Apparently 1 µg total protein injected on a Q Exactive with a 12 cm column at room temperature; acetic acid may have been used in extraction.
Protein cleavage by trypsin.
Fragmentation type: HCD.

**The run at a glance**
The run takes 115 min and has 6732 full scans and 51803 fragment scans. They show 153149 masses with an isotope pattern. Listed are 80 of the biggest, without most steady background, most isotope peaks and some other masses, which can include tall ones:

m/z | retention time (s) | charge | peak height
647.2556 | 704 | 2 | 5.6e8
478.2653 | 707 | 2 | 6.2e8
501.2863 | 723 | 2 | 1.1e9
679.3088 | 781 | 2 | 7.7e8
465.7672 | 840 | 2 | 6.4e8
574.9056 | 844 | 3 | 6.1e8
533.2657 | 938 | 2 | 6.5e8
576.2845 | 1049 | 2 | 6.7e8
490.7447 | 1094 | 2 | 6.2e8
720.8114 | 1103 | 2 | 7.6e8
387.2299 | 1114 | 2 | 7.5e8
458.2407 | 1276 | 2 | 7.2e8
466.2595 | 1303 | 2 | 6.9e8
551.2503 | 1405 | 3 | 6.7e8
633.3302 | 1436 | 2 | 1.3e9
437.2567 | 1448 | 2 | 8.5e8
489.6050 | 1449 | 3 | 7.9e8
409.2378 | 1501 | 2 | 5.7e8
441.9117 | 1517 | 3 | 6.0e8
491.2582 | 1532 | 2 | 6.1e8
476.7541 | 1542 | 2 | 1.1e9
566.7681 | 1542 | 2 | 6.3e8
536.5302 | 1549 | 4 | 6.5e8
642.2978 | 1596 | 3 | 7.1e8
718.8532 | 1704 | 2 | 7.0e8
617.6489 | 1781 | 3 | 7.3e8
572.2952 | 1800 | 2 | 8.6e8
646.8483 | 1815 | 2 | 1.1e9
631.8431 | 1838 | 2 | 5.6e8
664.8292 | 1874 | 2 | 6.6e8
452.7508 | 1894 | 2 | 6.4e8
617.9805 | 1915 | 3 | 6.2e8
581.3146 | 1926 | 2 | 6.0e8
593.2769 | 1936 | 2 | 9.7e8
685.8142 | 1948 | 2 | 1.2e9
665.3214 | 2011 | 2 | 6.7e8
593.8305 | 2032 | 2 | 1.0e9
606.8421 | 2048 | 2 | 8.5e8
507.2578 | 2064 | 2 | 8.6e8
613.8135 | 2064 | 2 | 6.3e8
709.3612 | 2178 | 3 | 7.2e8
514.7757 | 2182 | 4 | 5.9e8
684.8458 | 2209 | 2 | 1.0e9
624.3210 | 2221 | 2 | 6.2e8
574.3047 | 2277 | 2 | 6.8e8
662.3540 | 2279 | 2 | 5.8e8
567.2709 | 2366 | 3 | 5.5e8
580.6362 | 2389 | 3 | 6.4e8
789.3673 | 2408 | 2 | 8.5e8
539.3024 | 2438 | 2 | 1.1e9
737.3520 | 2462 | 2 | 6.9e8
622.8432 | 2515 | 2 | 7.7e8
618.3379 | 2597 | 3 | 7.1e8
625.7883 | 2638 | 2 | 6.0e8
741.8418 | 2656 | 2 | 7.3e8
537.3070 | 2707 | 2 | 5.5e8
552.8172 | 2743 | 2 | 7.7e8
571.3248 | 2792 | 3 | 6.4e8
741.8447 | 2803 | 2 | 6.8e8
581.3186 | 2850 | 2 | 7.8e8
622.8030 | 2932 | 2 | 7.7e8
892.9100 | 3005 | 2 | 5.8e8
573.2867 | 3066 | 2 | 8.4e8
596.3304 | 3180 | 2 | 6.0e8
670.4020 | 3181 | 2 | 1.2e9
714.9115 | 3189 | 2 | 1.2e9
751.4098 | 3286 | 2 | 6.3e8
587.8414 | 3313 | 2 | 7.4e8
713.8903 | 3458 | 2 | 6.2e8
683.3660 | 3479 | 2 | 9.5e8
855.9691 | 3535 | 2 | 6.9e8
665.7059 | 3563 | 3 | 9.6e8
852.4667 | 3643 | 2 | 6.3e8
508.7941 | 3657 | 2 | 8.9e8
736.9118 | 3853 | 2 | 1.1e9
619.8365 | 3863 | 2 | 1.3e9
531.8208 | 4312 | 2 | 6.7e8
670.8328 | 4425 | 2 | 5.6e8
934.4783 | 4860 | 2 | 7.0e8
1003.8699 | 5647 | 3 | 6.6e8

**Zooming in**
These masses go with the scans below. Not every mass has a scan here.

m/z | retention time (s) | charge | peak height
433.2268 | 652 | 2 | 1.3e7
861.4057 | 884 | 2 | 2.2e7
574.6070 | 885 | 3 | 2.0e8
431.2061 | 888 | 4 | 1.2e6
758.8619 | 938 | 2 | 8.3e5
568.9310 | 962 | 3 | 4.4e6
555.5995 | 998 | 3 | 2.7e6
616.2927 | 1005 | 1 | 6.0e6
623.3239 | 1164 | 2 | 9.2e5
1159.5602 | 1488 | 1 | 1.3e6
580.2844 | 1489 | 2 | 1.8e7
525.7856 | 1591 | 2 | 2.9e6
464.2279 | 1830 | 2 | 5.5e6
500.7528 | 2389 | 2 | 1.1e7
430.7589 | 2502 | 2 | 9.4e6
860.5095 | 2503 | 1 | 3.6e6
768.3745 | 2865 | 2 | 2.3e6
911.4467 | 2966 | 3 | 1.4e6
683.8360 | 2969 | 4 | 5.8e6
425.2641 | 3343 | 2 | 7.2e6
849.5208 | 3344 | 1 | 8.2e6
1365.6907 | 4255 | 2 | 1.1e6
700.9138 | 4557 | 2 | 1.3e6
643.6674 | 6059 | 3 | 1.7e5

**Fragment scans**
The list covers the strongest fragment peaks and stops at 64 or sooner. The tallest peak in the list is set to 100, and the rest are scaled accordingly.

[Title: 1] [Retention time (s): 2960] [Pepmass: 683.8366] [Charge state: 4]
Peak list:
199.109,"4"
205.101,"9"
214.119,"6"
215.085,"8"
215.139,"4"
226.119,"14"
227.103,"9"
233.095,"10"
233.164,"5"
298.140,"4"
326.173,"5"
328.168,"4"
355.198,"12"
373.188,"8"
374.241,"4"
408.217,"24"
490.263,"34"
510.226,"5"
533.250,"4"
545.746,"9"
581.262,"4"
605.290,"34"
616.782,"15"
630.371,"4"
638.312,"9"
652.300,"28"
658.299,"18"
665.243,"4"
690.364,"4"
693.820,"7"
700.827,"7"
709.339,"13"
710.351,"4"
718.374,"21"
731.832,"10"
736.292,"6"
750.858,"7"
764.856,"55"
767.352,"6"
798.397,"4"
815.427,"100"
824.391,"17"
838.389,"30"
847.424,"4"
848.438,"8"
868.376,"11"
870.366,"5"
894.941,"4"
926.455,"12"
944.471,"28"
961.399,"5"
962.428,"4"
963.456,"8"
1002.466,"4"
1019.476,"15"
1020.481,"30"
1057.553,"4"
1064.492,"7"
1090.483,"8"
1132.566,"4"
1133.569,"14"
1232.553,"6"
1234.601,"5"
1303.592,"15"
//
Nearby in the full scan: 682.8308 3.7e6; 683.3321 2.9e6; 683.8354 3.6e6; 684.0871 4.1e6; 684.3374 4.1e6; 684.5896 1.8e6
Peptide call: AAAPEKPDAEHDAPQFIEPLDSIDR
Confidence in the match: 0.99
Peak assignments: 490.263 -> y(4); 605.290 -> y(5); 718.374 -> y(6); 815.427 -> y(7); 408.217 -> y(7)++; 944.471 -> y(8); 1057.553 -> y(9); 214.119 -> b(3); 1232.553 -> b(12); 616.782 -> b(12)++; 1303.592 -> b(13); 652.300 -> b(13)++; 700.827 -> b(14)++; 764.856 -> b(15)++; 838.389 -> b(16)++; 894.941 -> b(17)++; 798.397 -> y(7)-NH3; 926.455 -> y(8)-H2O; 199.109 -> internal PE-CO; 226.119 -> internal PQ; 227.103 -> internal PE; 298.140 -> internal APE; 326.173 -> internal PLD; 355.198 -> internal PEK; 373.188 -> internal PQF; 638.312 -> internal PEKPDA

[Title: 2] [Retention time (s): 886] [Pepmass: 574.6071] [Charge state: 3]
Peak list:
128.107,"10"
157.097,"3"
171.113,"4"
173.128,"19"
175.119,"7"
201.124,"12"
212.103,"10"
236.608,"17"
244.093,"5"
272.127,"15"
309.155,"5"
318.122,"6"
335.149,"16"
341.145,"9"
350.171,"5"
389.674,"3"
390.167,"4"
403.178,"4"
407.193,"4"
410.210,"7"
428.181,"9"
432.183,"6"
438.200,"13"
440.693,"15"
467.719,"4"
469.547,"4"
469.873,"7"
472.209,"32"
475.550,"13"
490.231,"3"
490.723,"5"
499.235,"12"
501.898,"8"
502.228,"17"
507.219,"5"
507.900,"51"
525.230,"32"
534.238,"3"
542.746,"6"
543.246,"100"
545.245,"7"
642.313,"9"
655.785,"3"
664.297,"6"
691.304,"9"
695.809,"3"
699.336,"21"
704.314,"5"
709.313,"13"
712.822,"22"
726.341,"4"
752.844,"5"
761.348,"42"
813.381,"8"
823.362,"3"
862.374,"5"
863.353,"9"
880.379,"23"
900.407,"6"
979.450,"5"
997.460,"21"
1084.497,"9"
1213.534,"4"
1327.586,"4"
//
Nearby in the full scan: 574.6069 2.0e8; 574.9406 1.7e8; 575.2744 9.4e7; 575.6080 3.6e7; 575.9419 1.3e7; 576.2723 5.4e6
Peptide call: VTPPNESPSNGVAHC[+57.0215]R
Confidence in the match: 0.99
Peak assignments: 175.119 -> y(1); 335.149 -> y(2); 472.209 -> y(3); 236.608 -> y(3)++; 543.246 -> y(4); 272.127 -> y(4)++; 642.313 -> y(5); 699.336 -> y(6); 350.171 -> y(6)++; 813.381 -> y(7); 407.193 -> y(7)++; 900.407 -> y(8); 997.460 -> y(9); 499.235 -> y(9)++; 1084.497 -> y(10); 542.746 -> y(10)++; 1213.534 -> y(11); 1327.586 -> y(12); 664.297 -> y(12)++; 712.822 -> y(13)++; 475.550 -> y(13)+++; 761.348 -> y(14)++; 507.900 -> y(14)+++; 201.124 -> b(2); 318.122 -> y(2)-NH3; 979.450 -> y(9)-H2O; 490.231 -> y(9)-H2O++; 490.723 -> y(9)-NH3++; 534.238 -> y(10)-NH3++; 655.785 -> y(12)-NH3++; 704.314 -> y(13)-NH3++; 173.128 -> a(2); 157.097 -> internal GV; 171.113 -> internal VA; 212.103 -> internal PN; 244.093 -> internal NE; 309.155 -> internal PPN; 341.145 -> internal PNE; 428.181 -> internal PNES; 438.200 -> internal PPNE; 525.230 -> internal PPNES

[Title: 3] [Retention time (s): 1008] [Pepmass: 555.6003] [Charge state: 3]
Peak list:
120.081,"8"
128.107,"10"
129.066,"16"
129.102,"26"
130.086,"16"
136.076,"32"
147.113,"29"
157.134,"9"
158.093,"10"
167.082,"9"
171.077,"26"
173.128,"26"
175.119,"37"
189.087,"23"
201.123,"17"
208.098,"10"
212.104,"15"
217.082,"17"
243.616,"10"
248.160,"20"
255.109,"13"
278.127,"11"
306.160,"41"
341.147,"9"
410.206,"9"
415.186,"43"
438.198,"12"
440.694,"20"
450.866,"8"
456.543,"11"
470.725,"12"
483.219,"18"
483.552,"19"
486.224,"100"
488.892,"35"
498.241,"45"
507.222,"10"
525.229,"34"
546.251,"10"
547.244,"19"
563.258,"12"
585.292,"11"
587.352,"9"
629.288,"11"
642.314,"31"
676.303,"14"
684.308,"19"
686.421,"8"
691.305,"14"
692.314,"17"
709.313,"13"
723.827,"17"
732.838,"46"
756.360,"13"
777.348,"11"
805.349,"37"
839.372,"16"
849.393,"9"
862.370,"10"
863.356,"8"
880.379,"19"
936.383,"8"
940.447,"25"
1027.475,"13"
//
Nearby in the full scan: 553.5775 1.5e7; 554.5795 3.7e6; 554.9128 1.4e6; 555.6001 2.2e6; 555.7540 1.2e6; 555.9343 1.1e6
Relative to scan 2, this peptide measures about 57.02 Da lighter. Recurring here: that scan's b(2) and y(1). Shifted by that mass, divided by the ion's charge: that scan's y(2) to 278.127, y(3) to 415.186, y(3)++ to 208.098, y(4) to 486.224, y(4)++ to 243.616.
Peptide call: VTPPNESPSNGVAHCR
Confidence in the match: 0.99
Peak assignments: 175.119 -> y(1); 278.127 -> y(2); 415.186 -> y(3); 208.098 -> y(3)++; 486.224 -> y(4); 243.616 -> y(4)++; 585.292 -> y(5); 642.314 -> y(6); 756.360 -> y(7); 940.447 -> y(9); 470.725 -> y(9)++; 1027.475 -> y(10); 684.308 -> y(13)++; 456.543 -> y(13)+++; 732.838 -> y(14)++; 488.892 -> y(14)+++; 201.123 -> b(2); 158.093 -> y(1)-NH3; 723.827 -> y(14)-H2O++; 173.128 -> a(2); 341.147 -> internal PNE; 410.206 -> internal TPPN; 438.198 -> internal PPNE; 525.229 -> internal PPNES

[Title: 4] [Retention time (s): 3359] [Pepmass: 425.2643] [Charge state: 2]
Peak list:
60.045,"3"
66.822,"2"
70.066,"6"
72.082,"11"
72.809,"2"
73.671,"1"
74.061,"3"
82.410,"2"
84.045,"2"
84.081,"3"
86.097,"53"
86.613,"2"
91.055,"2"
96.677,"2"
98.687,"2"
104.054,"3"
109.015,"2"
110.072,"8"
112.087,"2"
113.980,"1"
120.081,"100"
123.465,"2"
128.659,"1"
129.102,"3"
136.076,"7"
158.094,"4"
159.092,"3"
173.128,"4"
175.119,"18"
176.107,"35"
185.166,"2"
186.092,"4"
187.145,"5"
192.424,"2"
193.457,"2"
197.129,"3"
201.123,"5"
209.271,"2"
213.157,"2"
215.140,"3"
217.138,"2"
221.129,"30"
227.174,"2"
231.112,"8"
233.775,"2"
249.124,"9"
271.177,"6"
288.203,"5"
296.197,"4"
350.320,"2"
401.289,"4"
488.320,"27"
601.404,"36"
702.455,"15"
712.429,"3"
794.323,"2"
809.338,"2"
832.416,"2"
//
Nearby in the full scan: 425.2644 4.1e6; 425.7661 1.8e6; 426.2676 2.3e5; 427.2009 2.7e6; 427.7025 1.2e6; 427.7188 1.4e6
Peptide call: TFLSILR
Confidence in the match: 0.98
Peak assignments: 175.119 -> y(1); 288.203 -> y(2); 401.289 -> y(3); 488.320 -> y(4); 601.404 -> y(5); 249.124 -> b(2); 158.094 -> y(1)-NH3; 271.177 -> y(2)-NH3; 231.112 -> b(2)-H2O; 74.061 -> a(1); 221.129 -> a(2); 173.128 -> internal LS-CO; 201.123 -> internal LS; 227.174 -> internal IL; 60.045 -> Imm-S; 86.097 -> Imm-L/I; 112.087 -> Imm-R-NH3; 120.081 -> Imm-F

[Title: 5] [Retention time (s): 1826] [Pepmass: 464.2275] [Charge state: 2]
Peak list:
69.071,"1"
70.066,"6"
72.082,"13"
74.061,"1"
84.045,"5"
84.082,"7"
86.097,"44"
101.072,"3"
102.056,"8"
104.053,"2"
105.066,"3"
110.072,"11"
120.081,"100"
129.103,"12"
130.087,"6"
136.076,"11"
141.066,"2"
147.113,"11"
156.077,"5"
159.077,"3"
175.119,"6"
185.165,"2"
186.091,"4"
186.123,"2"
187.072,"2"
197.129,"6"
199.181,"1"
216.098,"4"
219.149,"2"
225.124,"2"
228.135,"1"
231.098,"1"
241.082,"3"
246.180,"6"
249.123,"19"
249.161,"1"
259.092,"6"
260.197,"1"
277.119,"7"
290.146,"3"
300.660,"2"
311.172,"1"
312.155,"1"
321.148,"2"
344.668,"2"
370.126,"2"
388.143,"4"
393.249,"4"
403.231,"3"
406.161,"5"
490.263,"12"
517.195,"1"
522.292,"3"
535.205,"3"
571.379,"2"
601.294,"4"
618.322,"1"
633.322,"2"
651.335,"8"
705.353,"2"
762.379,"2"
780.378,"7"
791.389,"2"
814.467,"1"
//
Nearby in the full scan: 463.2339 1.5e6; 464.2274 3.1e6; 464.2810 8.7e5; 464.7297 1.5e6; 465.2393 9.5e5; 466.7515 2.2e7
Peptide call: FEEEFVK
Confidence in the match: 0.90
Peak assignments: 147.113 -> y(1); 246.180 -> y(2); 393.249 -> y(3); 522.292 -> y(4); 651.335 -> y(5); 780.378 -> y(6); 277.119 -> b(2); 406.161 -> b(3); 535.205 -> b(4); 129.103 -> y(1)-H2O; 130.087 -> y(1)-NH3; 633.322 -> y(5)-H2O; 517.195 -> b(4)-H2O; 249.123 -> a(2); 231.098 -> internal EE-CO; 241.082 -> internal EE-H2O; 259.092 -> internal EE; 72.082 -> Imm-V; 84.045 -> Imm-E-H2O; 84.082 -> Imm-K-NH3; 102.056 -> Imm-E; 120.081 -> Imm-F

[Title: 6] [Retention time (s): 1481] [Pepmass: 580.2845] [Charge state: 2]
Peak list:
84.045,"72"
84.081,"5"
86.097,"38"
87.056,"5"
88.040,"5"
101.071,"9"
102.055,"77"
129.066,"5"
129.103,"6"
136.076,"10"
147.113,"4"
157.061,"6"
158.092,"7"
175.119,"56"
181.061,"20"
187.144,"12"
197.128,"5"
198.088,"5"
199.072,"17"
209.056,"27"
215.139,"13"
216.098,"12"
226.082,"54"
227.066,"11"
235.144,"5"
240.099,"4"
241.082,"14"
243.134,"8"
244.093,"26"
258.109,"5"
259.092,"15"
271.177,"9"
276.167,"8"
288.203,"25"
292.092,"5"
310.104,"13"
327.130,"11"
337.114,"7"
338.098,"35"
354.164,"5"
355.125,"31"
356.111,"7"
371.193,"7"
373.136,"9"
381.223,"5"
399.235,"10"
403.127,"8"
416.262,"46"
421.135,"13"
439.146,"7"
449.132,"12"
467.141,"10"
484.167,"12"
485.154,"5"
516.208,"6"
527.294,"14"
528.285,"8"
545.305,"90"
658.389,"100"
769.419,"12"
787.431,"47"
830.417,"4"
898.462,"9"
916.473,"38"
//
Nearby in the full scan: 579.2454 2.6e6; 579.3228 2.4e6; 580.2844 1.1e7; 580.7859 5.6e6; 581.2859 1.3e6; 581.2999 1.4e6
Peptide call: ENEELEQIR
Confidence in the match: 0.99
Peak assignments: 175.119 -> y(1); 288.203 -> y(2); 416.262 -> y(3); 545.305 -> y(4); 658.389 -> y(5); 787.431 -> y(6); 916.473 -> y(7); 244.093 -> b(2); 373.136 -> b(3); 158.092 -> y(1)-NH3; 271.177 -> y(2)-NH3; 399.235 -> y(3)-NH3; 527.294 -> y(4)-H2O; 769.419 -> y(6)-H2O; 898.462 -> y(7)-H2O; 226.082 -> b(2)-H2O; 227.066 -> b(2)-NH3; 355.125 -> b(3)-H2O; 356.111 -> b(3)-NH3; 484.167 -> b(4)-H2O; 485.154 -> b(4)-NH3; 102.055 -> a(1); 216.098 -> a(2); 215.139 -> internal EL-CO; 240.099 -> internal EQ-H2O; 241.082 -> internal EE-H2O; 243.134 -> internal EL; 258.109 -> internal EQ; 259.092 -> internal EE; 371.193 -> internal LEQ; 84.045 -> Imm-E-H2O; 86.097 -> Imm-L/I; 87.056 -> Imm-N; 101.071 -> Imm-Q

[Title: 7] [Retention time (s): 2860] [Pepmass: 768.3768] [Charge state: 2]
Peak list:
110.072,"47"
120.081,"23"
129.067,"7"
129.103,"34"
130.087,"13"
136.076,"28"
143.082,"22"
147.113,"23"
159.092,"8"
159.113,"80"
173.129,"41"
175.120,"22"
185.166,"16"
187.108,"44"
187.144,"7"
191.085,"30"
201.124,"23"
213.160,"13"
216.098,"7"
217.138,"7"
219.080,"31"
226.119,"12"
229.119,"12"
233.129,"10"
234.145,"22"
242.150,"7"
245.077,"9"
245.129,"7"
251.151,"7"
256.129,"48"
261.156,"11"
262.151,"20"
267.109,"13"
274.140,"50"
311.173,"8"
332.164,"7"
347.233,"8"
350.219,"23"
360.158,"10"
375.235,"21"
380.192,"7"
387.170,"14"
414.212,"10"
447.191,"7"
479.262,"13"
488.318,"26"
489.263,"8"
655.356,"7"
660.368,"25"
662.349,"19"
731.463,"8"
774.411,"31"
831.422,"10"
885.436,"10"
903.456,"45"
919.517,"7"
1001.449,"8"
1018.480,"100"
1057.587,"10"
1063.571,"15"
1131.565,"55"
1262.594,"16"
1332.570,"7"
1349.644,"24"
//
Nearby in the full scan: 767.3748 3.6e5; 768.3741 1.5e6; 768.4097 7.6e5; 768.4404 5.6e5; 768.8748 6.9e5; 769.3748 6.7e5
Peptide call: SVSMLDENGDILSR
Confidence in the match: 0.99
Peak assignments: 175.120 -> y(1); 262.151 -> y(2); 375.235 -> y(3); 488.318 -> y(4); 660.368 -> y(6); 774.411 -> y(7); 903.456 -> y(8); 1018.480 -> y(9); 1131.565 -> y(10); 1262.594 -> y(11); 1349.644 -> y(12); 187.108 -> b(2); 274.140 -> b(3); 885.436 -> y(8)-H2O; 1001.449 -> y(9)-NH3; 256.129 -> b(3)-H2O; 387.170 -> b(4)-H2O; 159.113 -> a(2); 173.129 -> internal LS-CO; 191.085 -> internal SM-CO; 201.124 -> internal LS; 219.080 -> internal SM; 229.119 -> internal LD; 245.077 -> internal DE; 332.164 -> internal SML; 360.158 -> internal MLD; 447.191 -> internal SMLD

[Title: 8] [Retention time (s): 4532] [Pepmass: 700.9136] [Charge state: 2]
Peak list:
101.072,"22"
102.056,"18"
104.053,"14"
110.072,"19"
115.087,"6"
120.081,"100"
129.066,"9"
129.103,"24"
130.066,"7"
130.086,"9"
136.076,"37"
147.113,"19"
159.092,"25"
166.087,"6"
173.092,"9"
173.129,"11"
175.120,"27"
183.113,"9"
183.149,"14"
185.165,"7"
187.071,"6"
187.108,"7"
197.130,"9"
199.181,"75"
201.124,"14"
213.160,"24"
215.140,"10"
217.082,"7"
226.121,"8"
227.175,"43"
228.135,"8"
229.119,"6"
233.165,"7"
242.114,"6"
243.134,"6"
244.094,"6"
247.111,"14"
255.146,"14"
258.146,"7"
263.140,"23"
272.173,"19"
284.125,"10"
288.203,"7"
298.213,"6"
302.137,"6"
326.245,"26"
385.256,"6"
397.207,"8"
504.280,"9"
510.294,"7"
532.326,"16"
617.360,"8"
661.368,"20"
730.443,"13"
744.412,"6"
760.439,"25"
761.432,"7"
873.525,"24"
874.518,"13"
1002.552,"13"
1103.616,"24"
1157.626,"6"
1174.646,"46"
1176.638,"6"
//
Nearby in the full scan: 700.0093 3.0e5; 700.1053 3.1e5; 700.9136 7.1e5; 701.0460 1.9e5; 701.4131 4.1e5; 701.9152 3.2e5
Peptide call: LIATEIVEFLPR
Confidence in the match: 0.99
Peak assignments: 175.120 -> y(1); 272.173 -> y(2); 385.256 -> y(3); 532.326 -> y(4); 661.368 -> y(5); 760.439 -> y(6); 873.525 -> y(7); 1002.552 -> y(8); 1103.616 -> y(9); 1174.646 -> y(10); 227.175 -> b(2); 298.213 -> b(3); 255.146 -> y(2)-NH3; 1157.626 -> y(10)-NH3; 510.294 -> b(5)-H2O; 199.181 -> a(2); 173.092 -> internal AT; 185.165 -> internal IV-CO; 201.124 -> internal VE-CO; 213.160 -> internal IV; 215.140 -> internal EI-CO; 229.119 -> internal VE; 243.134 -> internal EI; 284.125 -> internal ATE-H2O; 302.137 -> internal ATE; 102.056 -> Imm-E; 120.081 -> Imm-F

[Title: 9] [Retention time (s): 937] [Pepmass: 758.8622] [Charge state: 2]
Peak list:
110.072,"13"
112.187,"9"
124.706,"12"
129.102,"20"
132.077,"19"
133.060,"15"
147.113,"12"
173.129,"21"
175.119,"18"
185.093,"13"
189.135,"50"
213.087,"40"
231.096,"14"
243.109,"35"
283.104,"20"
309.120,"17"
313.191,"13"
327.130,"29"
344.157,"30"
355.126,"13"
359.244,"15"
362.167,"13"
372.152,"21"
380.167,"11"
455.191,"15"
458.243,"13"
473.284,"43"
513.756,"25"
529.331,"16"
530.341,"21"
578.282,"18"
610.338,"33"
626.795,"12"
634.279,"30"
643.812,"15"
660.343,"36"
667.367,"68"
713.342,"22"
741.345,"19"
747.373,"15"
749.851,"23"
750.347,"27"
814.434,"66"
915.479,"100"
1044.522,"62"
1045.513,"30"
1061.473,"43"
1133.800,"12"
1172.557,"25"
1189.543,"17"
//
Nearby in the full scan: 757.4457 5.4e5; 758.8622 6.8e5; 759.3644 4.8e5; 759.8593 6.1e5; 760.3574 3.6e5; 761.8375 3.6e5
Peptide call: unassigned

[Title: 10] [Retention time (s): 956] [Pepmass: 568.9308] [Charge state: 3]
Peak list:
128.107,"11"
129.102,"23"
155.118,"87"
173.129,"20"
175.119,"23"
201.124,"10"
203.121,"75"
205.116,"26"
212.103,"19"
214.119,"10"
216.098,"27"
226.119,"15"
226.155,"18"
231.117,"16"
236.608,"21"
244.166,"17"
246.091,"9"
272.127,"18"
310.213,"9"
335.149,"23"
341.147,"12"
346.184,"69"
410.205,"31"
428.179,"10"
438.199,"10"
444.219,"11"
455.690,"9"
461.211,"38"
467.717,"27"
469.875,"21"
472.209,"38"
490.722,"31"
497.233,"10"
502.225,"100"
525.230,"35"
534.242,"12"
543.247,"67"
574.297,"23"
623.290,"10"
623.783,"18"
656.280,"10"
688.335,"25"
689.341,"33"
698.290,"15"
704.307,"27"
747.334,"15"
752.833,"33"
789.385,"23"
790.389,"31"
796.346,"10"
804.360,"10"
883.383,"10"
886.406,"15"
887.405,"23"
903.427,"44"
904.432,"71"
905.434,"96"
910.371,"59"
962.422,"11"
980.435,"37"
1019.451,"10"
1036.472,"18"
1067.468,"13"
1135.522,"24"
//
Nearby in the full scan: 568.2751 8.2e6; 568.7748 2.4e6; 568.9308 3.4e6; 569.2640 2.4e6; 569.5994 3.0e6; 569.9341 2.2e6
Relative to scan 2, the neutral mass is about 17.03 Da lighter. Recurring here: that scan's b(2), y(1), y(2), y(3), y(3)++, y(4) and y(4)++. Moved by the same mass, divided by the ion's charge: that scan's y(7) to 796.346, y(8) to 883.383, y(9) to 980.435, y(9)++ to 490.722, y(10) to 1067.468.
Peptide call: VTPPNESPSN[-17.0265]GVAHC[+57.0215]R
Confidence in the match: 0.70
Peak assignments: 175.119 -> y(1); 335.149 -> y(2); 472.209 -> y(3); 236.608 -> y(3)++; 543.247 -> y(4); 272.127 -> y(4)++; 796.346 -> y(7); 883.383 -> y(8); 980.435 -> y(9); 490.722 -> y(9)++; 1067.468 -> y(10); 534.242 -> y(10)++; 704.307 -> y(13)++; 469.875 -> y(13)+++; 752.833 -> y(14)++; 502.225 -> y(14)+++; 201.124 -> b(2); 962.422 -> y(9)-H2O; 525.230 -> y(10)-H2O++; 173.129 -> a(2); 341.147 -> internal PNE; 410.205 -> internal TPPN; 428.179 -> internal PNES; 438.199 -> internal PPNE

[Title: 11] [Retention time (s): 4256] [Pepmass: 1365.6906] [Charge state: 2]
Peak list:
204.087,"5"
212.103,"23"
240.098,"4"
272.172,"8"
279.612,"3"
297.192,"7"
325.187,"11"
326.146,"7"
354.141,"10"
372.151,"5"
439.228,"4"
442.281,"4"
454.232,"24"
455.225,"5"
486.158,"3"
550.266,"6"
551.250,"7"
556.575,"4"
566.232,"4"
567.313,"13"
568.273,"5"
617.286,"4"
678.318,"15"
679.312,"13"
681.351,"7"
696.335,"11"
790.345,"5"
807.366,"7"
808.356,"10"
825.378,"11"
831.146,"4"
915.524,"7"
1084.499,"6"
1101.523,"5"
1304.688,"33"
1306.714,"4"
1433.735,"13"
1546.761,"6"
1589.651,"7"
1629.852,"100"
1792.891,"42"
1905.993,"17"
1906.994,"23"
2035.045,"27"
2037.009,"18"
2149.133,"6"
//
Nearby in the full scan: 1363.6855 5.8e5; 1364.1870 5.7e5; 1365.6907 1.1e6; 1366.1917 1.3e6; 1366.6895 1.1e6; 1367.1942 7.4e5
Peptide call: EQNPNIEIYPVEPYESSVLSGLPR
Confidence in the match: 0.90
Peak assignments: 272.172 -> y(2); 442.281 -> y(4); 915.524 -> y(9); 1304.688 -> y(12); 1433.735 -> y(13); 1629.852 -> y(15); 1792.891 -> y(16); 1905.993 -> y(17); 2035.045 -> y(18); 372.151 -> b(3); 696.335 -> b(6); 825.378 -> b(7); 1101.523 -> b(9); 240.098 -> b(2)-H2O; 354.141 -> b(3)-H2O; 678.318 -> b(6)-H2O; 679.312 -> b(6)-NH3; 807.366 -> b(7)-H2O; 808.356 -> b(7)-NH3; 1084.499 -> b(9)-NH3; 212.103 -> internal NP; 325.187 -> internal PNI; 326.146 -> internal NPN; 439.228 -> internal NPNI; 454.232 -> internal PNIE; 567.313 -> internal PNIEI; 1906.994 -> y(17) iso1

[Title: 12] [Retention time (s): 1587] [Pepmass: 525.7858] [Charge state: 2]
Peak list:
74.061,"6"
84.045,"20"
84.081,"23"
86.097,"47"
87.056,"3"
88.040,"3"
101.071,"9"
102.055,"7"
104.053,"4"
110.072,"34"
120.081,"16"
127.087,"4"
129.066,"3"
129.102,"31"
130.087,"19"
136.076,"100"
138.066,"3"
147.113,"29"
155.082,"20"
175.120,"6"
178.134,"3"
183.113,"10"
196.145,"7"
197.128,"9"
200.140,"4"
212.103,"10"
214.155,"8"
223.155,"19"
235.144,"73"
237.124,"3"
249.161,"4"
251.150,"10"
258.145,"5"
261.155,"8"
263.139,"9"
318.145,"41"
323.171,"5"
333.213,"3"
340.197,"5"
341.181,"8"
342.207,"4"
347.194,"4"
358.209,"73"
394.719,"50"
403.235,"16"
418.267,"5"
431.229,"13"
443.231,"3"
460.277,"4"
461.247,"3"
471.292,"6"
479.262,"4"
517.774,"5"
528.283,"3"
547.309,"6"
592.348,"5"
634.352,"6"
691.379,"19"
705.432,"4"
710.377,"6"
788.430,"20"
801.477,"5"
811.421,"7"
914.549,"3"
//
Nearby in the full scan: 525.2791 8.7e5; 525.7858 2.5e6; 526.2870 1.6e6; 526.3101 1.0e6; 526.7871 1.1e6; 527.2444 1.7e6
Peptide call: YVPGYIPNK
Confidence in the match: 0.99
Peak assignments: 147.113 -> y(1); 261.155 -> y(2); 358.209 -> y(3); 471.292 -> y(4); 634.352 -> y(5); 691.379 -> y(6); 788.430 -> y(7); 394.719 -> y(7)++; 263.139 -> b(2); 129.102 -> y(1)-H2O; 130.087 -> y(1)-NH3; 340.197 -> y(3)-H2O; 341.181 -> y(3)-NH3; 235.144 -> a(2); 127.087 -> internal PG-CO; 155.082 -> internal PG; 197.128 -> internal VP; 212.103 -> internal PN; 318.145 -> internal PGY; 431.229 -> internal PGYI; 528.283 -> internal PGYIP; 84.081 -> Imm-K-NH3; 86.097 -> Imm-L/I; 87.056 -> Imm-N; 136.076 -> Imm-Y

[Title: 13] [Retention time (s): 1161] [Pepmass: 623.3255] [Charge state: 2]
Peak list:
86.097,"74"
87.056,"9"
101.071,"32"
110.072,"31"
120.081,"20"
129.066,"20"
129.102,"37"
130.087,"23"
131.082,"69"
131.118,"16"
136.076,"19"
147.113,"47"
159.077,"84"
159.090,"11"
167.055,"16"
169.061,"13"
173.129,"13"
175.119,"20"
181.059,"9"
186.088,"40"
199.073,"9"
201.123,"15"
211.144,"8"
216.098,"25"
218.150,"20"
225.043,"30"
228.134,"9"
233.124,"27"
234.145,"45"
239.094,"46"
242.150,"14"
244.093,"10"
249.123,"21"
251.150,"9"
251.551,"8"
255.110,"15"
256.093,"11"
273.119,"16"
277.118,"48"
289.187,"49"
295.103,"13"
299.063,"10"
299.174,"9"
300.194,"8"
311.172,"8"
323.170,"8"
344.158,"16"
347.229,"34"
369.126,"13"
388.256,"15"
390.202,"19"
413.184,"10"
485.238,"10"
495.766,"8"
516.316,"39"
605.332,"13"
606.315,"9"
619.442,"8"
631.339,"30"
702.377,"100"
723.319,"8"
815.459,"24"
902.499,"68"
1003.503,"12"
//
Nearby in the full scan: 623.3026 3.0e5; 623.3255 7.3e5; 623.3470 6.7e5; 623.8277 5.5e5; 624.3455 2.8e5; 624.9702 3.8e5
Peptide call: SAGQSIADGAVAAK
Confidence in the match: 0.99
Peak assignments: 147.113 -> y(1); 218.150 -> y(2); 289.187 -> y(3); 388.256 -> y(4); 516.316 -> y(6); 631.339 -> y(7); 702.377 -> y(8); 815.459 -> y(9); 902.499 -> y(10); 159.077 -> b(2); 216.098 -> b(3); 344.158 -> b(4); 129.102 -> y(1)-H2O; 130.087 -> y(1)-NH3; 201.123 -> y(2)-NH3; 131.082 -> a(2); 129.066 -> internal AG; 186.088 -> internal GQ; 228.134 -> internal GAV; 242.150 -> internal AVA; 244.093 -> internal ADG; 255.110 -> internal GQS-H2O; 273.119 -> internal GQS; 299.174 -> internal GAVA; 86.097 -> Imm-L/I; 101.071 -> Imm-Q

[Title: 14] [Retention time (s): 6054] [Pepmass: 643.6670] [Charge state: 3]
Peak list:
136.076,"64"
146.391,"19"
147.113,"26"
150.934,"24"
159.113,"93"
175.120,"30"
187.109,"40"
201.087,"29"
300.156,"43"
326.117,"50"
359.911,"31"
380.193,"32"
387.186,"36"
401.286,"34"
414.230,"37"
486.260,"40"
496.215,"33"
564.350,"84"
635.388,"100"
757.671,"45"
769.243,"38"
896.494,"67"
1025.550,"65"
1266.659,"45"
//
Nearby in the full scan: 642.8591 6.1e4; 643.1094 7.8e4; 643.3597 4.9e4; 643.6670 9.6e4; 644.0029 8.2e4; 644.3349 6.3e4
Peptide call: SVAEVMSSLENFAYLLR
Confidence in the match: 0.99
Peak assignments: 175.120 -> y(1); 401.286 -> y(3); 564.350 -> y(4); 635.388 -> y(5); 896.494 -> y(7); 1025.550 -> y(8); 187.109 -> b(2); 387.186 -> b(4); 486.260 -> b(5); 159.113 -> a(2); 201.087 -> internal AE; 300.156 -> internal VAE; 136.076 -> Imm-Y

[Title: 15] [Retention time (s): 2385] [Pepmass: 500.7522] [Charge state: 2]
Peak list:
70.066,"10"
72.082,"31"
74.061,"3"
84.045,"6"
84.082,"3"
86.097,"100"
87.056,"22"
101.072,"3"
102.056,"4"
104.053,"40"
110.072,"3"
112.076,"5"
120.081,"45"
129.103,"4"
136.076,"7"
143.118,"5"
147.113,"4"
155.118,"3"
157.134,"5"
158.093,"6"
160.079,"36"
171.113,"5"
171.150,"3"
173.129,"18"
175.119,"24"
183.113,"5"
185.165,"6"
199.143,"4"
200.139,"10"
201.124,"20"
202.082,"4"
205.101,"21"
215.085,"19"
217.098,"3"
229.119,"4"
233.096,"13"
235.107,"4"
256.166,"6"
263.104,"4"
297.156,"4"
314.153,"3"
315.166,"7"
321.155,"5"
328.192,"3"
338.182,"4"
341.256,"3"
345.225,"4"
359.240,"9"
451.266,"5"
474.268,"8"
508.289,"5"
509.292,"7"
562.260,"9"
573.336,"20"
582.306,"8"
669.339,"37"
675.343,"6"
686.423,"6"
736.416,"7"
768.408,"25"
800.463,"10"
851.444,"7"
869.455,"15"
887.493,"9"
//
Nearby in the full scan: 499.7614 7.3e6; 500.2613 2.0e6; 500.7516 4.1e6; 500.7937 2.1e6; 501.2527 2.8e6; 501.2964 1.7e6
Peptide call: MTVSMLYR
Confidence in the match: 0.99
Peak assignments: 175.119 -> y(1); 338.182 -> y(2); 451.266 -> y(3); 582.306 -> y(4); 669.339 -> y(5); 768.408 -> y(6); 869.455 -> y(7); 233.096 -> b(2); 158.093 -> y(1)-NH3; 321.155 -> y(2)-NH3; 851.444 -> y(7)-H2O; 215.085 -> b(2)-H2O; 314.153 -> b(3)-H2O; 205.101 -> a(2); 173.129 -> internal TV-CO; 183.113 -> internal TV-H2O; 201.124 -> internal TV; 72.082 -> Imm-V; 74.061 -> Imm-T; 86.097 -> Imm-L/I; 104.053 -> Imm-M; 136.076 -> Imm-Y

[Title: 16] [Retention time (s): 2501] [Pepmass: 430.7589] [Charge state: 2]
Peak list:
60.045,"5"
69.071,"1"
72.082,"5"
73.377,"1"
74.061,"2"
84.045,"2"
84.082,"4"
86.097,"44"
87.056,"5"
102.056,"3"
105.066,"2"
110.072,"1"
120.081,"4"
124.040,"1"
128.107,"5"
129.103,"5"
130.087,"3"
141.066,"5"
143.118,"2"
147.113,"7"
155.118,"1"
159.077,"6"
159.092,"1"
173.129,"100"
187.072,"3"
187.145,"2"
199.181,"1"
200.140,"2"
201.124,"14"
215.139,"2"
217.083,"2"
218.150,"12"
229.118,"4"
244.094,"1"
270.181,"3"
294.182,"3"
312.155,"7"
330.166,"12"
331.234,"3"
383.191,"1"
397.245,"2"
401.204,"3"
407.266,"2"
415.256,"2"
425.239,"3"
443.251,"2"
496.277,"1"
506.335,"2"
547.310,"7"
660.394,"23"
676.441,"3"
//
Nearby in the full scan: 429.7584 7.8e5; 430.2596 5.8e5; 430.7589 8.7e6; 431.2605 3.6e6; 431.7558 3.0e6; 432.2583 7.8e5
Peptide call: SILDTIAK
Confidence in the match: 0.98
Peak assignments: 147.113 -> y(1); 218.150 -> y(2); 331.234 -> y(3); 547.310 -> y(5); 660.394 -> y(6); 201.124 -> b(2); 129.103 -> y(1)-H2O; 130.087 -> y(1)-NH3; 200.140 -> y(2)-H2O; 415.256 -> y(4)-NH3; 60.045 -> a(1); 173.129 -> a(2); 187.145 -> internal TI-CO; 215.139 -> internal TI; 217.083 -> internal DT; 229.118 -> internal LD; 312.155 -> internal LDT-H2O; 330.166 -> internal LDT; 401.204 -> internal DTIA; 443.251 -> internal ILDT; 74.061 -> Imm-T; 84.082 -> Imm-K-NH3; 86.097 -> Imm-L/I
Probably mixed in: GEGIVLFK, 2+, precursor 431.76. Ions: 187.072 -> b(2); 244.094 -> b(3); 294.182 -> y(2); 407.266 -> y(3); 506.335 -> y(4); 676.441 -> y(6)

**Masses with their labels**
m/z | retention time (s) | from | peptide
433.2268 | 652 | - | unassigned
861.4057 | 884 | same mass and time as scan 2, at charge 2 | VTPPNESPSNGVAHC[+57.0215]R
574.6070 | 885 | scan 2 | VTPPNESPSNGVAHC[+57.0215]R
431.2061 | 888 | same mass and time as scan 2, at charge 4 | VTPPNESPSNGVAHC[+57.0215]R
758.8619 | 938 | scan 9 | unassigned
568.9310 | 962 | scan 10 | VTPPNESPSN[-17.0265]GVAHC[+57.0215]R (uncertain)
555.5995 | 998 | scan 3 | VTPPNESPSNGVAHCR
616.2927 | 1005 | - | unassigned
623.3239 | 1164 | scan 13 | SAGQSIADGAVAAK
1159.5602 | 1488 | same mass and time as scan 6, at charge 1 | ENEELEQIR
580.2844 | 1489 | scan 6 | ENEELEQIR
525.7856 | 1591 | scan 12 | YVPGYIPNK
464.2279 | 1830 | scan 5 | FEEEFVK
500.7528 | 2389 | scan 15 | MTVSMLYR
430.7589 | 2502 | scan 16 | SILDTIAK
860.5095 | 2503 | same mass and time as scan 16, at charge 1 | SILDTIAK
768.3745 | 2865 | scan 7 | SVSMLDENGDILSR
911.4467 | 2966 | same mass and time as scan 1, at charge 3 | AAAPEKPDAEHDAPQFIEPLDSIDR
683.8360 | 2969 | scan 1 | AAAPEKPDAEHDAPQFIEPLDSIDR
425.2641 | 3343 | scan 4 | TFLSILR
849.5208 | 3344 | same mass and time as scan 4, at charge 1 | TFLSILR
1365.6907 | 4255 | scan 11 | EQNPNIEIYPVEPYESSVLSGLPR
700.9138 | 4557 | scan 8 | LIATEIVEFLPR
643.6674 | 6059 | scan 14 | SVAEVMSSLENFAYLLR